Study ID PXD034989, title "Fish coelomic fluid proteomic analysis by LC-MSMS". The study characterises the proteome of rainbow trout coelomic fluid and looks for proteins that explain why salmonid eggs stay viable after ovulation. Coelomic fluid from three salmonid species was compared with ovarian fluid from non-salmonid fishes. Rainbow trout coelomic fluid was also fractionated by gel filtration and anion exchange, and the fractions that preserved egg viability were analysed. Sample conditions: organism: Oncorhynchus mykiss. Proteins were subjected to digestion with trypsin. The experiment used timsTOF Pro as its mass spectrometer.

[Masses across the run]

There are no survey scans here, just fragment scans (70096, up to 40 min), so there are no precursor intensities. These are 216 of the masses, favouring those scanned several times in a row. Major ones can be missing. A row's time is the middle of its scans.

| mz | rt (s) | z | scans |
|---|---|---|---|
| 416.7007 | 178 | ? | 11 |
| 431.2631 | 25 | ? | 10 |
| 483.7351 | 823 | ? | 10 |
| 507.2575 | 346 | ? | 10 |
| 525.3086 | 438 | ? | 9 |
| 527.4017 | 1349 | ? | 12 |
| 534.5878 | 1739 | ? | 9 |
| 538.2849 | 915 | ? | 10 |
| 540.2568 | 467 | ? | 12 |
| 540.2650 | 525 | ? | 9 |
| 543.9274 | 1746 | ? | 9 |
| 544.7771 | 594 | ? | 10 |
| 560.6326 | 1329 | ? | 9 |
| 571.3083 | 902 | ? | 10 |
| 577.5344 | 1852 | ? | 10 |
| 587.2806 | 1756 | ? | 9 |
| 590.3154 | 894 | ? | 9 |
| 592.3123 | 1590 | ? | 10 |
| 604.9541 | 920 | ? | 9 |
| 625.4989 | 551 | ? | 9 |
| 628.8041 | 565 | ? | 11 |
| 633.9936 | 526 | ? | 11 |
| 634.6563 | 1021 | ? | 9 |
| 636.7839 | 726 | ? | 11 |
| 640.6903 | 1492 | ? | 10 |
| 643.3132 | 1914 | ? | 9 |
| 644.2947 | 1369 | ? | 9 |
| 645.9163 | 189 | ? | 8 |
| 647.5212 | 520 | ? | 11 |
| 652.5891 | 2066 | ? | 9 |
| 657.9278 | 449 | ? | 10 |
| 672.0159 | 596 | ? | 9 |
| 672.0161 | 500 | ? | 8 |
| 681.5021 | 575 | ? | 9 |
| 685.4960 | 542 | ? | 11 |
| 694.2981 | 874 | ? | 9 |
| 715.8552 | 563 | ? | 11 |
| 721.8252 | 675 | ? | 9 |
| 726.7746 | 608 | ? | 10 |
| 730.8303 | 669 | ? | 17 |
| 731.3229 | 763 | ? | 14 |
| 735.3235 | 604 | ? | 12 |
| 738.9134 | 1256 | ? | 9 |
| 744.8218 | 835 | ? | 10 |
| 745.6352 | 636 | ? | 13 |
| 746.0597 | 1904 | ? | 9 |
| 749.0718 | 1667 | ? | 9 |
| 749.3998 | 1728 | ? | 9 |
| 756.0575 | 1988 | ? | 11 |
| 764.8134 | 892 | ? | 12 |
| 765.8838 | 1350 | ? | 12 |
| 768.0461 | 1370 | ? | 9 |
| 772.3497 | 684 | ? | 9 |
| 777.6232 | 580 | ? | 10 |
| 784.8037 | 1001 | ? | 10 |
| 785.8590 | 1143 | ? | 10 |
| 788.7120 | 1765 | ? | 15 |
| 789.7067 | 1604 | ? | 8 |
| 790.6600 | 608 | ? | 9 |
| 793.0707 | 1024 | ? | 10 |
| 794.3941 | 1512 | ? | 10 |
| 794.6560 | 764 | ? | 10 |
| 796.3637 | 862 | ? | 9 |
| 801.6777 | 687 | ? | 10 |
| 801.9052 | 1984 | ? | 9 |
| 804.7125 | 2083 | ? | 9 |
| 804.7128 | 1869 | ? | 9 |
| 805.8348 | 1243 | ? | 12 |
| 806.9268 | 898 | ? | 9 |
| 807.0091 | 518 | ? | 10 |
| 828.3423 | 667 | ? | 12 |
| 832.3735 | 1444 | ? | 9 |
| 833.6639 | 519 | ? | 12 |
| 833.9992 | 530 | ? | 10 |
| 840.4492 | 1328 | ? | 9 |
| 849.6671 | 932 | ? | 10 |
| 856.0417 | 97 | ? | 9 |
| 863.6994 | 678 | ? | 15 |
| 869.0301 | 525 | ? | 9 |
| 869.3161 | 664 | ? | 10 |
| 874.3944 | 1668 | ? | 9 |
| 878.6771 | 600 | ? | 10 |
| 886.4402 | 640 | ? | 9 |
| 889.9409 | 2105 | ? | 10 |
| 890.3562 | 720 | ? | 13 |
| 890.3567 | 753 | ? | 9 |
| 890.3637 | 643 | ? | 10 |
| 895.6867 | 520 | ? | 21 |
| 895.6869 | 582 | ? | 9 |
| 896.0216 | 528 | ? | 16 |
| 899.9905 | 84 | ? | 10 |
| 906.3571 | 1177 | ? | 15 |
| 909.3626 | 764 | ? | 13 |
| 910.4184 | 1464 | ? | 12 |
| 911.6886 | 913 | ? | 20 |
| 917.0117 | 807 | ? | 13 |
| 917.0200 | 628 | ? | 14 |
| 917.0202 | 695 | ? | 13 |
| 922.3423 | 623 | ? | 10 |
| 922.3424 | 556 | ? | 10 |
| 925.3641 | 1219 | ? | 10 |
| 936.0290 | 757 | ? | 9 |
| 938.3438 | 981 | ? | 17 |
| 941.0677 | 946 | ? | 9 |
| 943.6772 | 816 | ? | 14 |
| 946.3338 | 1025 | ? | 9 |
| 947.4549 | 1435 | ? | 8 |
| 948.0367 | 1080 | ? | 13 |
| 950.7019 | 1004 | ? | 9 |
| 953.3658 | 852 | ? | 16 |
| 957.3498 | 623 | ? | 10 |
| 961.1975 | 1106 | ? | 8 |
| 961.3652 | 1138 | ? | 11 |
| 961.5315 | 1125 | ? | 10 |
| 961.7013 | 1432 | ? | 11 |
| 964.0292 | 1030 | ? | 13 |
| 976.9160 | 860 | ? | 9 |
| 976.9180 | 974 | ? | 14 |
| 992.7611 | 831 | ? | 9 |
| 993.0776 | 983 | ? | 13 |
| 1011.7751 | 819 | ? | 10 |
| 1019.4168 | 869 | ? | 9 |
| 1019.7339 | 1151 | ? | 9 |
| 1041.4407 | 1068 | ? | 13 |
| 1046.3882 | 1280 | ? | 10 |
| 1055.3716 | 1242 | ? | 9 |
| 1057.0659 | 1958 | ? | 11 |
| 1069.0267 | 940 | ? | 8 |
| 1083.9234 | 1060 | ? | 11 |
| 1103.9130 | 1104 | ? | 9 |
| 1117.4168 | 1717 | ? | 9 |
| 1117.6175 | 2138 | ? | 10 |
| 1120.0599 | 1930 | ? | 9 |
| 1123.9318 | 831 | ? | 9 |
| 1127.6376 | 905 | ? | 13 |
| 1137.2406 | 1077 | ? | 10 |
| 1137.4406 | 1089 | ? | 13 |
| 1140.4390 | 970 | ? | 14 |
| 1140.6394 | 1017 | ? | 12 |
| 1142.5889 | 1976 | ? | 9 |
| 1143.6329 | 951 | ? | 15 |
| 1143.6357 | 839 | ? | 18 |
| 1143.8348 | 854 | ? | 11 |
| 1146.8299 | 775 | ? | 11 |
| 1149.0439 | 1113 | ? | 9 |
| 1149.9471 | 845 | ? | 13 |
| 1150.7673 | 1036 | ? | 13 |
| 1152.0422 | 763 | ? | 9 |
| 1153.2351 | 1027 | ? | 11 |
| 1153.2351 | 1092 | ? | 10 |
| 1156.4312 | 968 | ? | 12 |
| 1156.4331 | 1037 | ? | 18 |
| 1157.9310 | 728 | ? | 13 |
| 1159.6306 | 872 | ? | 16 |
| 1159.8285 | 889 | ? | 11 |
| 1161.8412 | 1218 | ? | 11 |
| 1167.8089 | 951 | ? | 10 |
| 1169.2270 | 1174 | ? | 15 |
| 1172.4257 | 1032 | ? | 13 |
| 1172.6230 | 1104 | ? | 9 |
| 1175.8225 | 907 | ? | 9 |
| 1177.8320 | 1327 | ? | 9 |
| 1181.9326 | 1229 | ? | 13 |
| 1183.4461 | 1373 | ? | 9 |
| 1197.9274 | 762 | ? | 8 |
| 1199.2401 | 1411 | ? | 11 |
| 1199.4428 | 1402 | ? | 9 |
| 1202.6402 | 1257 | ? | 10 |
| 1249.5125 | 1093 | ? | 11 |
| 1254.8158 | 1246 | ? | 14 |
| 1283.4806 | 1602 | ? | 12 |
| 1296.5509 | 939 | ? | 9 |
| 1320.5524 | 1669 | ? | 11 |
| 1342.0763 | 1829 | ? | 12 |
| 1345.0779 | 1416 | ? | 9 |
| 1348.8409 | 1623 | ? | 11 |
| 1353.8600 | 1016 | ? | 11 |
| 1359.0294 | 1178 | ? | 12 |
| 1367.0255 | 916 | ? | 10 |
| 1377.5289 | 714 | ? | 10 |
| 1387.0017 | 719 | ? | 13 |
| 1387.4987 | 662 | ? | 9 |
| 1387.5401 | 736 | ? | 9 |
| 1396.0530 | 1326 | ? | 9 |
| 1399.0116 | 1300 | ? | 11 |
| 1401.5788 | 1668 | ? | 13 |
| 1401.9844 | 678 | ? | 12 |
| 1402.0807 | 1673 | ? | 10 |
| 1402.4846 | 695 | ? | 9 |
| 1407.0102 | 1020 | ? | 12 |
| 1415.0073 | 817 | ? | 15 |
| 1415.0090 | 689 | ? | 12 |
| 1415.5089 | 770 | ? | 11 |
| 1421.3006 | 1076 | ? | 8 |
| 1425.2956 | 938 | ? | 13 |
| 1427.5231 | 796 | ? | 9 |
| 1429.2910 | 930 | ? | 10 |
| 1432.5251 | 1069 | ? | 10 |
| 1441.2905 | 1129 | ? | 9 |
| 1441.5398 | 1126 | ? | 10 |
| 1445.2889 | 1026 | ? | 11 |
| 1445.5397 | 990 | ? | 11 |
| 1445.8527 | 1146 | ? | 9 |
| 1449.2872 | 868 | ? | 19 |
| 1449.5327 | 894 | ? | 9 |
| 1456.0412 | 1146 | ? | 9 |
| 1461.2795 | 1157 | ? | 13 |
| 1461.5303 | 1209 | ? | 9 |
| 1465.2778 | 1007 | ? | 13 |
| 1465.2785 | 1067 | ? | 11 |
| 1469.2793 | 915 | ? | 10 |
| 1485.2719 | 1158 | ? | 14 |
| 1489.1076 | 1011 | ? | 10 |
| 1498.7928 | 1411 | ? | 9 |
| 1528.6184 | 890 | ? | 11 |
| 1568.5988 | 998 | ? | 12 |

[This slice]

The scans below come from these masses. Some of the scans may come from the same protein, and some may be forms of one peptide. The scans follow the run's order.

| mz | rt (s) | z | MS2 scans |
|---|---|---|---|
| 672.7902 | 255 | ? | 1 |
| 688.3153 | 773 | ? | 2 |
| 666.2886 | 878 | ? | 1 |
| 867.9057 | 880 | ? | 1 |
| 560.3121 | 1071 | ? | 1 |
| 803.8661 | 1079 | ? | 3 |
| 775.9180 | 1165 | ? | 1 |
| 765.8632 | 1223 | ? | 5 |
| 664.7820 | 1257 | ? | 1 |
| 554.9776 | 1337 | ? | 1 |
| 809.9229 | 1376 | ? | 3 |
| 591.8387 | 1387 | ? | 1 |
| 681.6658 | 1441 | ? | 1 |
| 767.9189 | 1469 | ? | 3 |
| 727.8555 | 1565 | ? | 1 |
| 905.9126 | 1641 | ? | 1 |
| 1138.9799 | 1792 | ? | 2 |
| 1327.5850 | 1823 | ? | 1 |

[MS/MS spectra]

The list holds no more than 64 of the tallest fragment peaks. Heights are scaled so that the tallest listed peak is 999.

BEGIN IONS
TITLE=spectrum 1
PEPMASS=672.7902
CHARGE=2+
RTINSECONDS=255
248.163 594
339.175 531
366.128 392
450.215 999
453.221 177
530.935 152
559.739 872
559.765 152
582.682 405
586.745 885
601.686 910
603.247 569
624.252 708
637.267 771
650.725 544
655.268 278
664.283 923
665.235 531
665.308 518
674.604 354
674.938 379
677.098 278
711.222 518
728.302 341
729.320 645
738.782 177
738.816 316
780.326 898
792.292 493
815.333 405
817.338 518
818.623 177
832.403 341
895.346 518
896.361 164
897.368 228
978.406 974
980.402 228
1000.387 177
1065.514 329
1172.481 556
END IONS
Best match: ATGHYSYDSTDK (prob. 99%)
Source protein: Ependymin-1 (epd1, P28770, Oncorhynchus mykiss) (or a close relative)
Peak annotations: 450.215 [y4]; 728.302 [y6]; 815.333 [y7]; 978.406 [y8]; 1172.481 [y10]; 586.745 [y10²⁺]; 637.267 [y11²⁺]; 780.326 [b7]; 895.346 [b8]; 664.283 [parent-NH3²⁺]; 366.128 [int SYD]

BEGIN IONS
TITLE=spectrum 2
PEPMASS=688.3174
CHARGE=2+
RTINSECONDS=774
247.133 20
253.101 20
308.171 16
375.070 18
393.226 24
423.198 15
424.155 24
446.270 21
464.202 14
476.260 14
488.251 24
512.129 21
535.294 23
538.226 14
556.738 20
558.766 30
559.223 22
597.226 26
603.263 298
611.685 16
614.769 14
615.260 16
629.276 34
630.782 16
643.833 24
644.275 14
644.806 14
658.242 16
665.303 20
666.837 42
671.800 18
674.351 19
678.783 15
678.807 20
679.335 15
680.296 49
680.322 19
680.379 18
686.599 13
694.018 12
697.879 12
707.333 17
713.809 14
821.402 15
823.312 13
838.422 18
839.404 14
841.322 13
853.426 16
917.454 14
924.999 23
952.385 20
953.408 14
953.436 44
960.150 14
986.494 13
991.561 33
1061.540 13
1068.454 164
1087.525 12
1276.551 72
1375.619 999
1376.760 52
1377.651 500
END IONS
Best match: VAHDDTSDAAAFR (prob. 99%)
Source protein: a variant or close relative of Ig-like domain-containing protein (GSONMT00031888001, A0A060YJ35, Oncorhynchus mykiss)
Peak annotations: 393.226 [y3]; 535.294 [y5]; 838.422 [y8]; 953.436 [y9]; 1068.454 [y10]; 603.263 [y11²⁺]; 1276.551 [y12]; 308.171 [b3]; 423.198 [b4]; 538.226 [b5]; 841.322 [b8]; 823.312 [b8-H2O]; 1375.619 [parent]

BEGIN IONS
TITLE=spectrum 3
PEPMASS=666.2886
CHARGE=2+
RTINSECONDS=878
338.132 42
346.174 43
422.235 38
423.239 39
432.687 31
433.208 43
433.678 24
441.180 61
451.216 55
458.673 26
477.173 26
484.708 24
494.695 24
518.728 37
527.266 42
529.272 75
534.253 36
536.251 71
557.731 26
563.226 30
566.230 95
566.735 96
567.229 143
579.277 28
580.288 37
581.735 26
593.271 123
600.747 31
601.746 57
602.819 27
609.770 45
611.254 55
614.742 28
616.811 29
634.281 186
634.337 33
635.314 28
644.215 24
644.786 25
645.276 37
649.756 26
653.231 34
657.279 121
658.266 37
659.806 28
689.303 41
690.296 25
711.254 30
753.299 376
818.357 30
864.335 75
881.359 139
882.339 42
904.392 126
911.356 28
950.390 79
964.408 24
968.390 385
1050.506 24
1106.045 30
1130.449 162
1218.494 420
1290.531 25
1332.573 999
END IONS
Best match: ISYSQC(cam)GDVM(ox)R (prob. 99%)
Source protein: EF-hand domain-containing protein (LOC110491955, A0A8C7RDK4, Oncorhynchus mykiss)
Peak annotations: 536.251 [y4]; 593.271 [y5]; 753.299 [y6]; 881.359 [y7]; 441.180 [y7²⁺]; 968.390 [y8]; 566.230 [y9²⁺]; 1218.494 [y10]; 451.216 [b4]; 579.277 [b5]; 911.356 [b8]; 529.272 [y5-CH4SO]; 689.303 [y6-CH4SO]; 864.335 [y7-NH3]; 904.392 [y8-CH4SO]; 950.390 [y8-H2O]; 600.747 [y10-H2O²⁺]; 346.174 [b3-H2O]; 433.208 [b4-H2O]; 657.279 [parent-H2O²⁺]; 338.132 [int SYS]; 566.735 [y9²⁺ M+1]

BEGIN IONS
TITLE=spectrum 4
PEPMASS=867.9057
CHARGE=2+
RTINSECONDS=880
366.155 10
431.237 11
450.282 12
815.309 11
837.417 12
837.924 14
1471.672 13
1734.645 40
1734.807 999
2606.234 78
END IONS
Best match: KAHISFC(cam)PTM(ox)DQQR (prob. 60%)
Source protein: Inter-alpha-trypsin inhibitor heavy chain H3 (A0A8K9XMS4, Oncorhynchus mykiss), if the peptide is right
Peak annotations: 431.237 [y3]; 450.282 [b4]; 1471.672 [y12-CH4SO]; 1734.807 [parent]

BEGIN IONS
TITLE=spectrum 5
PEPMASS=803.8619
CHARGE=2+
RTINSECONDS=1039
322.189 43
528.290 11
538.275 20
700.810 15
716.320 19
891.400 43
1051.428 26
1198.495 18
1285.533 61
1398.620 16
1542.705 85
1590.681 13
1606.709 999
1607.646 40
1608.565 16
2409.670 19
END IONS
Best match: AHISFC(cam)PTM(ox)DQQR (prob. 90%)
Source protein: Inter-alpha-trypsin inhibitor heavy chain H3 (A0A8K9XMS4, Oncorhynchus mykiss)
Peak annotations: 891.400 [y7]; 1051.428 [y8]; 1198.495 [y9]; 1285.533 [y10]; 1398.620 [y11]; 322.189 [b3]; 716.320 [b6]; 538.275 [b5-H2O]; 1606.709 [parent]

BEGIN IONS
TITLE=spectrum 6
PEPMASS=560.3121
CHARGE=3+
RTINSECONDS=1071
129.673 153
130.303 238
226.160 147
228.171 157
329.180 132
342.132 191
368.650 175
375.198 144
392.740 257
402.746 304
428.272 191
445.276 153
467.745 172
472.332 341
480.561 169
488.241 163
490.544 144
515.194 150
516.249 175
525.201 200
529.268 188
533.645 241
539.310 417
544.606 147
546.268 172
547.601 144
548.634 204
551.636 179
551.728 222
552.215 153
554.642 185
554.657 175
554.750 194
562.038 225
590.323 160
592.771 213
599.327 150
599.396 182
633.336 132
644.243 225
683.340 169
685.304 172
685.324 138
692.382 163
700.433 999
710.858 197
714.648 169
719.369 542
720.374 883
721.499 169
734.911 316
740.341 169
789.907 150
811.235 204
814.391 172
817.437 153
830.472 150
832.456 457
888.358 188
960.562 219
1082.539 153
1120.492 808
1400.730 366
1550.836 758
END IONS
Best match: KLGQYEIM(ox)TQVKPK (prob. 90%)
Source protein: Inter-alpha-trypsin inhibitor heavy chain H3 (A0A8K9XMS4, Oncorhynchus mykiss)
Peak annotations: 599.396 [y5]; 700.433 [y6]; 960.562 [y8]; 1550.836 [y13]; 590.323 [b5]; 719.369 [b6]; 832.456 [b7]; 710.858 [y12-NH3²⁺]; 554.642 [parent-NH3³⁺]; 329.180 [int TQV]

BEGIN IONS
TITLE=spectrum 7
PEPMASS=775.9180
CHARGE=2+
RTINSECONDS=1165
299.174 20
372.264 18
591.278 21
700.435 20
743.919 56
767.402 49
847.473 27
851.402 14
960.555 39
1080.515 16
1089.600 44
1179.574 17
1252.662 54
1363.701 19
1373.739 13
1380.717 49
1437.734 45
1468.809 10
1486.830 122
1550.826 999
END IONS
Against scan 6, the neutral mass is about 128.09 Da lighter. The peaks in common include that scan's y6 and y8. Shifted by that mass: that scan's b6 to 591.278 (b5 here).
Best match: LGQYEIM(ox)TQVKPK (prob. 99%)
Source protein: Inter-alpha-trypsin inhibitor heavy chain H3 (A0A8K9XMS4, Oncorhynchus mykiss)
Peak annotations: 372.264 [y3]; 700.435 [y6]; 847.473 [y7]; 960.555 [y8]; 1089.600 [y9]; 1252.662 [y10]; 1380.717 [y11]; 1437.734 [y12]; 299.174 [b3]; 591.278 [b5]; 851.402 [b7]; 1080.515 [b9]; 1179.574 [b10]; 1363.701 [y11-NH3]; 1373.739 [y12-CH4SO]; 743.919 [parent-CH4SO²⁺]; 767.402 [parent-NH3²⁺]; 1550.826 [parent]

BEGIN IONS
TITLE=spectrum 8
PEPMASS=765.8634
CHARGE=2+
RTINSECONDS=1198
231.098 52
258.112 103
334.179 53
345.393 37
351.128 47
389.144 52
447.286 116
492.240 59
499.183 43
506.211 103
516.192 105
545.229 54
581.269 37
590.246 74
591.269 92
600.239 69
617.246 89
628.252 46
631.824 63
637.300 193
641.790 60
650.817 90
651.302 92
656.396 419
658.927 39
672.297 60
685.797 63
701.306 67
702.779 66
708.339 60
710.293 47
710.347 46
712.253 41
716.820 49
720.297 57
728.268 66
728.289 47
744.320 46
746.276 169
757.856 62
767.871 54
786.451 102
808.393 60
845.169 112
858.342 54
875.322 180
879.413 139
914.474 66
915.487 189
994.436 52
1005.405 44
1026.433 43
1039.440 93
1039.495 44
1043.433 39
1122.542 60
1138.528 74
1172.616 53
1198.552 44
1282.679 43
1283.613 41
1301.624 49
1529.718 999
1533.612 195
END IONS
Best match: TEEEQEEPLIADK (prob. 90%)
Source protein: Inter-alpha-trypsin inhibitor heavy chain H3 (A0A8K9XMS4, Oncorhynchus mykiss)
Peak annotations: 656.396 [y6]; 914.474 [y8]; 650.817 [y11²⁺]; 231.098 [b2]; 617.246 [b5]; 746.276 [b6]; 875.322 [b7]; 1198.552 [b10]; 1283.613 [y11-NH3]; 728.268 [b6-H2O]; 516.192 [int EEEQ]

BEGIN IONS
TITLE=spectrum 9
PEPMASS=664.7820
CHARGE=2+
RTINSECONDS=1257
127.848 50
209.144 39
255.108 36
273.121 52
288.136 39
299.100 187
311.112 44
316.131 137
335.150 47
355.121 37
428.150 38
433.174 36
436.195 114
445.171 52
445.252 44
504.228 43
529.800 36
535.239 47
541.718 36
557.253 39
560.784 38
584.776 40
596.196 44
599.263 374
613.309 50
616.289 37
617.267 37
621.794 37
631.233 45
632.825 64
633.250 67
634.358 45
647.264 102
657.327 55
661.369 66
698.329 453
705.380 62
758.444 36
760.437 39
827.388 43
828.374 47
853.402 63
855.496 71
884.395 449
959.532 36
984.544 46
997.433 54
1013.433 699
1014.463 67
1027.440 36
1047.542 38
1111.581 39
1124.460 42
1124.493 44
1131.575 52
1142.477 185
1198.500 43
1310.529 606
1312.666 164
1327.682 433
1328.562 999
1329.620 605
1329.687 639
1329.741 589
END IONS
Best match: WEEGEVYTC(cam)R (prob. 99%)
Source protein: Ig-like domain-containing protein (GSONMT00031888001, A0A060YJ35, Oncorhynchus mykiss)
Peak annotations: 335.150 [y2]; 436.195 [y3]; 599.263 [y4]; 698.329 [y5]; 884.395 [y7]; 1013.433 [y8]; 1142.477 [y9]; 316.131 [b2]; 445.171 [b3]; 631.233 [b5]; 1124.460 [y9-H2O]; 288.136 [a2]; 1328.562 [parent]

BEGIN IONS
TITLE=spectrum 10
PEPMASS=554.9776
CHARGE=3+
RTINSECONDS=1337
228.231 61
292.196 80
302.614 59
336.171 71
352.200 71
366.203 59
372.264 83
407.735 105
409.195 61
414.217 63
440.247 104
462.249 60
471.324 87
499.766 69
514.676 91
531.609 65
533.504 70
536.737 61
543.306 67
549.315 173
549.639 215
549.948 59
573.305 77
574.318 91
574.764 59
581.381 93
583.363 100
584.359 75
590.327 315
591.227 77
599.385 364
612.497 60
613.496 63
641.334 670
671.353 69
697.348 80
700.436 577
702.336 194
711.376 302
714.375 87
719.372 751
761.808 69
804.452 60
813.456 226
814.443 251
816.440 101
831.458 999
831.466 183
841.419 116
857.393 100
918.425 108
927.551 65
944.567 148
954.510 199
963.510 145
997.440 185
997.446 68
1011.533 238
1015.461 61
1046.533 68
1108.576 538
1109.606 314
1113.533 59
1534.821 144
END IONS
Against scan 6, the neutral mass is about 16.00 Da lighter. Recurring here: scan 6's b5, b6, y5 and y6. Moved by the same mass: scan 6's y8 to 944.567, y13 to 1534.821.
Best match: KLGQYEIMTQVKPK (prob. 99%)
Source protein: Inter-alpha-trypsin inhibitor heavy chain H3 (A0A8K9XMS4, Oncorhynchus mykiss)
Peak annotations: 372.264 [y3]; 471.324 [y4]; 599.385 [y5]; 700.436 [y6]; 831.466 [y7]; 944.567 [y8]; 711.376 [y12²⁺]; 1534.821 [y13]; 590.327 [b5]; 719.372 [b6]; 963.510 [b8]; 813.456 [y7-H2O]; 407.735 [y7-NH3²⁺]; 927.551 [y8-NH3]; 573.305 [b5-NH3]; 702.336 [b6-NH3]; 814.443 [b7-H2O]; 1046.533 [b9-H2O]

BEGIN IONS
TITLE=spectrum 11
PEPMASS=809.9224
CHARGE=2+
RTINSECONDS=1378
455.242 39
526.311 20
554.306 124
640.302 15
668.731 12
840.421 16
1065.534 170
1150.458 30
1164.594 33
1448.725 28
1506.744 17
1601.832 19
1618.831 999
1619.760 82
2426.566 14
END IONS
Best match: LGHFVPQTVSNTYR (prob. 90%)
Source protein: Inter-alpha-trypsin inhibitor heavy chain H3 (A0A8K9XMS4, Oncorhynchus mykiss)
Peak annotations: 640.302 [y5]; 840.421 [y7]; 1065.534 [y9]; 1164.594 [y10]; 1448.725 [y12]; 455.242 [b4]; 554.306 [b5]; 526.311 [a5]; 1618.831 [parent]

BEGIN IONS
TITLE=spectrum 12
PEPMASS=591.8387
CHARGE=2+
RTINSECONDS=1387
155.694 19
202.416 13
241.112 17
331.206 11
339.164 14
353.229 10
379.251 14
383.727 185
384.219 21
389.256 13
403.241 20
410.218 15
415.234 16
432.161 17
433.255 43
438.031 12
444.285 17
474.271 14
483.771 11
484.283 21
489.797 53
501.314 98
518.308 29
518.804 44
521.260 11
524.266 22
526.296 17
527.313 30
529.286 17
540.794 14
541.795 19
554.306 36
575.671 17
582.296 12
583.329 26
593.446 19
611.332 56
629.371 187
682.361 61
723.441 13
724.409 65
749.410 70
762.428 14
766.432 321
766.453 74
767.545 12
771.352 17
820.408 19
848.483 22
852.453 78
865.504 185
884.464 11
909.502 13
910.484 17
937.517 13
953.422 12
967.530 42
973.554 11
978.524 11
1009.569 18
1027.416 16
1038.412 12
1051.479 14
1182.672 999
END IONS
Best match: FGIVHQGLGVR (prob. 99%)
Source protein: Inter-alpha-trypsin inhibitor heavy chain H3 (A0A8K9XMS4, Oncorhynchus mykiss)
Peak annotations: 331.206 [y3]; 444.285 [y4]; 501.314 [y5]; 629.371 [y6]; 766.432 [y7]; 383.727 [y7²⁺]; 865.504 [y8]; 433.255 [y8²⁺]; 489.797 [y9²⁺]; 518.308 [y10²⁺]; 554.306 [b5]; 682.361 [b6]; 909.502 [b9]; 484.283 [y5-NH3]; 749.410 [y7-NH3]; 848.483 [y8-NH3]; 583.329 [parent-NH3²⁺]; 1182.672 [parent]

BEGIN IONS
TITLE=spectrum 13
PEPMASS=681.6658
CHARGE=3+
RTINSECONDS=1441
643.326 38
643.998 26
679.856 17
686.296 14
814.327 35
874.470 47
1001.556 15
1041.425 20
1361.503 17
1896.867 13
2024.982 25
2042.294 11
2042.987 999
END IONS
Best match: DMRPGEEPEKPDATMLVK (prob. 60%)
Source protein: Inter-alpha-trypsin inhibitor heavy chain H3 (A0A8K9XMS4, Oncorhynchus mykiss), if the peptide is right
Peak annotations: 874.470 [y8]; 643.326 [y17³⁺]; 686.296 [b6]; 1041.425 [b9]; 1896.867 [b17]; 2042.987 [parent]

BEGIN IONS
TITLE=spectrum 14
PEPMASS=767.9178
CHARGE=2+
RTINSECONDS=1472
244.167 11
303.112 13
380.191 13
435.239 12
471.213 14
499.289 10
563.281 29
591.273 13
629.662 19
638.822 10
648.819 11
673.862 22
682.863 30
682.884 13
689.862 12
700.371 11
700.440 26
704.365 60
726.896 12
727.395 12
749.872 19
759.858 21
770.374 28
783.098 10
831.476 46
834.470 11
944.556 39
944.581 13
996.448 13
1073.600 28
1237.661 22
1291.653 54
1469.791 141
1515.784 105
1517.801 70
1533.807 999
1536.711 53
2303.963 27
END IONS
Against scan 7, the neutral mass is about 16.00 Da lighter. Recurring here: that scan's b5 and y6. Shifted by that mass: scan 7's y7 to 831.476, y8 to 944.556, y9 to 1073.600.
Best match: LGQYEIMTQVKPK (prob. 99%)
Source protein: Inter-alpha-trypsin inhibitor heavy chain H3 (A0A8K9XMS4, Oncorhynchus mykiss)
Peak annotations: 244.167 [y2]; 700.440 [y6]; 831.476 [y7]; 944.556 [y8]; 1073.600 [y9]; 682.863 [y11²⁺]; 591.273 [b5]; 704.365 [b6]; 1291.653 [b11]; 673.862 [y11-H2O²⁺]; 563.281 [a5]

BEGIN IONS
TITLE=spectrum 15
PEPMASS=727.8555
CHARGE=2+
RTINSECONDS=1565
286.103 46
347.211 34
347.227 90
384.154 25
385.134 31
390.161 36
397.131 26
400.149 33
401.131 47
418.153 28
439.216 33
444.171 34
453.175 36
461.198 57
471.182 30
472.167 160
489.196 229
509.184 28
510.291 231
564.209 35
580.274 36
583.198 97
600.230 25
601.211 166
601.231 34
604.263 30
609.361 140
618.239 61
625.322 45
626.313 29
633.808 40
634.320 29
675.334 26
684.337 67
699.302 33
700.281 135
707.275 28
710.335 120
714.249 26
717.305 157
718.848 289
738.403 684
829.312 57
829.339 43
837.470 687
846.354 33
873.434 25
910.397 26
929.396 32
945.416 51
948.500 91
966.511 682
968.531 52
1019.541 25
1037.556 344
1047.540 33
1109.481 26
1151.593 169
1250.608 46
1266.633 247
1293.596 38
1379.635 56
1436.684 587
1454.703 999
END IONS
Best match: STDNAEVEVYSLK (prob. 99%)
Source protein: a variant or close relative of Inter-alpha-trypsin inhibitor heavy chain H3 (A0A8K9XMS4, Oncorhynchus mykiss)
Peak annotations: 347.227 [y3]; 510.291 [y4]; 609.361 [y5]; 738.403 [y6]; 837.470 [y7]; 966.511 [y8]; 1037.556 [y9]; 1151.593 [y10]; 1266.633 [y11]; 633.808 [y11²⁺]; 684.337 [y12²⁺]; 418.153 [b4]; 489.196 [b5]; 618.239 [b6]; 717.305 [b7]; 846.354 [b8]; 945.416 [b9]; 948.500 [y8-H2O]; 1019.541 [y9-H2O]; 675.334 [y12-H2O²⁺]; 286.103 [b3-H2O]; 400.149 [b4-H2O]; 401.131 [b4-NH3]; 471.182 [b5-H2O]; 472.167 [b5-NH3]; 600.230 [b6-H2O]; 601.211 [b6-NH3]; 699.302 [b7-H2O]; 700.281 [b7-NH3]; 829.312 [b8-NH3]; 390.161 [a4]; 461.198 [a5]; 718.848 [parent-H2O²⁺]; 1454.703 [parent]

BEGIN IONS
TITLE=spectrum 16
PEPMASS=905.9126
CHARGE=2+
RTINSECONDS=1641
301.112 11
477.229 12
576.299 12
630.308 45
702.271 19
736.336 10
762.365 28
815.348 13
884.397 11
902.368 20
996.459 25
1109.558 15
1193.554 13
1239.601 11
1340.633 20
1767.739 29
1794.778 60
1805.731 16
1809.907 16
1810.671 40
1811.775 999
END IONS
Best match: DGQQGSELSFGEVDNTK (prob. 90%)
Source protein: Carnitine O-palmitoyltransferase 1, muscle isoform (LOC100329197, A0A8C7SJT2, Oncorhynchus mykiss)
Peak annotations: 477.229 [y4]; 576.299 [y5]; 762.365 [y7]; 996.459 [y9]; 1109.558 [y10]; 301.112 [b3]; 702.271 [b7]; 815.348 [b8]; 902.368 [b9]

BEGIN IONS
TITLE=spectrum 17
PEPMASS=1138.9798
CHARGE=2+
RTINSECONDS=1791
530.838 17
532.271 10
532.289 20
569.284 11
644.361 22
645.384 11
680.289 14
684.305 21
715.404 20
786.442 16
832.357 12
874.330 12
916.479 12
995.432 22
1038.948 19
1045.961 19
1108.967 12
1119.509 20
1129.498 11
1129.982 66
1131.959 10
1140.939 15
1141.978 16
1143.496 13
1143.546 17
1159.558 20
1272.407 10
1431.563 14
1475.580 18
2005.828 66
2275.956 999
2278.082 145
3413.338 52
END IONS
Best match: EAAPAEEEMDEC(cam)EAALASEPK (prob. 90%)
Source protein: Eukaryotic translation elongation factor 1 gamma (LOC110489228, A0A8L0DNT1, Oncorhynchus mykiss)
Peak annotations: 644.361 [y6]; 715.404 [y7]; 786.442 [y8]; 1038.948 [y19²⁺]; 680.289 [b7-H2O]; 1129.982 [parent-H2O²⁺]

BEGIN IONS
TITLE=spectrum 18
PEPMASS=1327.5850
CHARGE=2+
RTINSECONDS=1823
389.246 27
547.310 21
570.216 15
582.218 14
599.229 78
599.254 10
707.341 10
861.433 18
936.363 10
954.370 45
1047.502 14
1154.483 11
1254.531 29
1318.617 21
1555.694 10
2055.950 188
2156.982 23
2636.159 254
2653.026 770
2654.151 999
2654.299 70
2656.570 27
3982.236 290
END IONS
Best match: (pyro)-QAEEGTPEEPAADVAEADGEQGTLEK (prob. 90%)
Source protein: Apolipoprotein C-II (A0A8C7SDR6, Oncorhynchus mykiss)
Peak annotations: 389.246 [y3]; 547.310 [y5]; 861.433 [y8]; 1047.502 [y10]; 2055.950 [y20]; 2156.982 [y21]; 599.229 [b6]; 954.370 [b9]; 936.363 [b9-H2O]; 2654.151 [parent]

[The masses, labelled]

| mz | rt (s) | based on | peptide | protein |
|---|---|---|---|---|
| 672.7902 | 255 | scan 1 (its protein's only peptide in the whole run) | ATGHYSYDSTDK | epd1 (or a close relative) (rests on one peptide) |
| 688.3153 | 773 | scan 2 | VAHDDTSDAAAFR | a variant or close relative of Ig-like domain-containing protein (A0A060YJ35) |
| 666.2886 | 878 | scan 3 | ISYSQC(cam)GDVM(ox)R | EF-hand domain-containing protein (A0A8C7RDK4) |
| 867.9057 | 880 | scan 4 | KAHISFC(cam)PTM(ox)DQQR (uncertain) | Inter-alpha-trypsin inhibitor heavy chain H3 (A0A8K9XMS4), if the peptide is right |
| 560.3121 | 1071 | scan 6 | KLGQYEIM(ox)TQVKPK | Inter-alpha-trypsin inhibitor heavy chain H3 (A0A8K9XMS4) |
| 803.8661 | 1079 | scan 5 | AHISFC(cam)PTM(ox)DQQR | Inter-alpha-trypsin inhibitor heavy chain H3 (A0A8K9XMS4) |
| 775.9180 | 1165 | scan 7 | LGQYEIM(ox)TQVKPK | Inter-alpha-trypsin inhibitor heavy chain H3 (A0A8K9XMS4) |
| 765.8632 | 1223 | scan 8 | TEEEQEEPLIADK | Inter-alpha-trypsin inhibitor heavy chain H3 (A0A8K9XMS4) |
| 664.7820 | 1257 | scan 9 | WEEGEVYTC(cam)R | Ig-like domain-containing protein (A0A060YJ35) |
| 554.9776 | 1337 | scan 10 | KLGQYEIMTQVKPK | Inter-alpha-trypsin inhibitor heavy chain H3 (A0A8K9XMS4) |
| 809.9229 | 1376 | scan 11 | LGHFVPQTVSNTYR | Inter-alpha-trypsin inhibitor heavy chain H3 (A0A8K9XMS4) |
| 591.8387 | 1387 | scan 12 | FGIVHQGLGVR | Inter-alpha-trypsin inhibitor heavy chain H3 (A0A8K9XMS4) |
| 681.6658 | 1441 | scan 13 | DMRPGEEPEKPDATMLVK (uncertain) | Inter-alpha-trypsin inhibitor heavy chain H3 (A0A8K9XMS4), if the peptide is right |
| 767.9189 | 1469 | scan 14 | LGQYEIMTQVKPK | Inter-alpha-trypsin inhibitor heavy chain H3 (A0A8K9XMS4) |
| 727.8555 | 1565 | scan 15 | STDNAEVEVYSLK | a variant or close relative of Inter-alpha-trypsin inhibitor heavy chain H3 (A0A8K9XMS4) |
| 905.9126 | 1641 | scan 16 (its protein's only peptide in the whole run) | DGQQGSELSFGEVDNTK | Carnitine O-palmitoyltransferase 1, muscle isoform (A0A8C7SJT2) (rests on one peptide) |
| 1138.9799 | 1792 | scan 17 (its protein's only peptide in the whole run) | EAAPAEEEMDEC(cam)EAALASEPK | Eukaryotic translation elongation factor 1 gamma (A0A8L0DNT1) (rests on one peptide) |
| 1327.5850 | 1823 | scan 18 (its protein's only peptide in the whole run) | (pyro)-QAEEGTPEEPAADVAEADGEQGTLEK | Apolipoprotein C-II (A0A8C7SDR6) (rests on one peptide) |

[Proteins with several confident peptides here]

- Scans 2 and 9: 2 peptides of Ig-like domain-containing protein (GSONMT00031888001, A0A060YJ35, Oncorhynchus mykiss) or of its close relatives.
- Scans 5, 6, 7, 8, 10, 11, 12, 14 and 15: 7 peptides of Inter-alpha-trypsin inhibitor heavy chain H3 (A0A8K9XMS4, Oncorhynchus mykiss) or of its close relatives. Scans 4 and 13 may belong here too.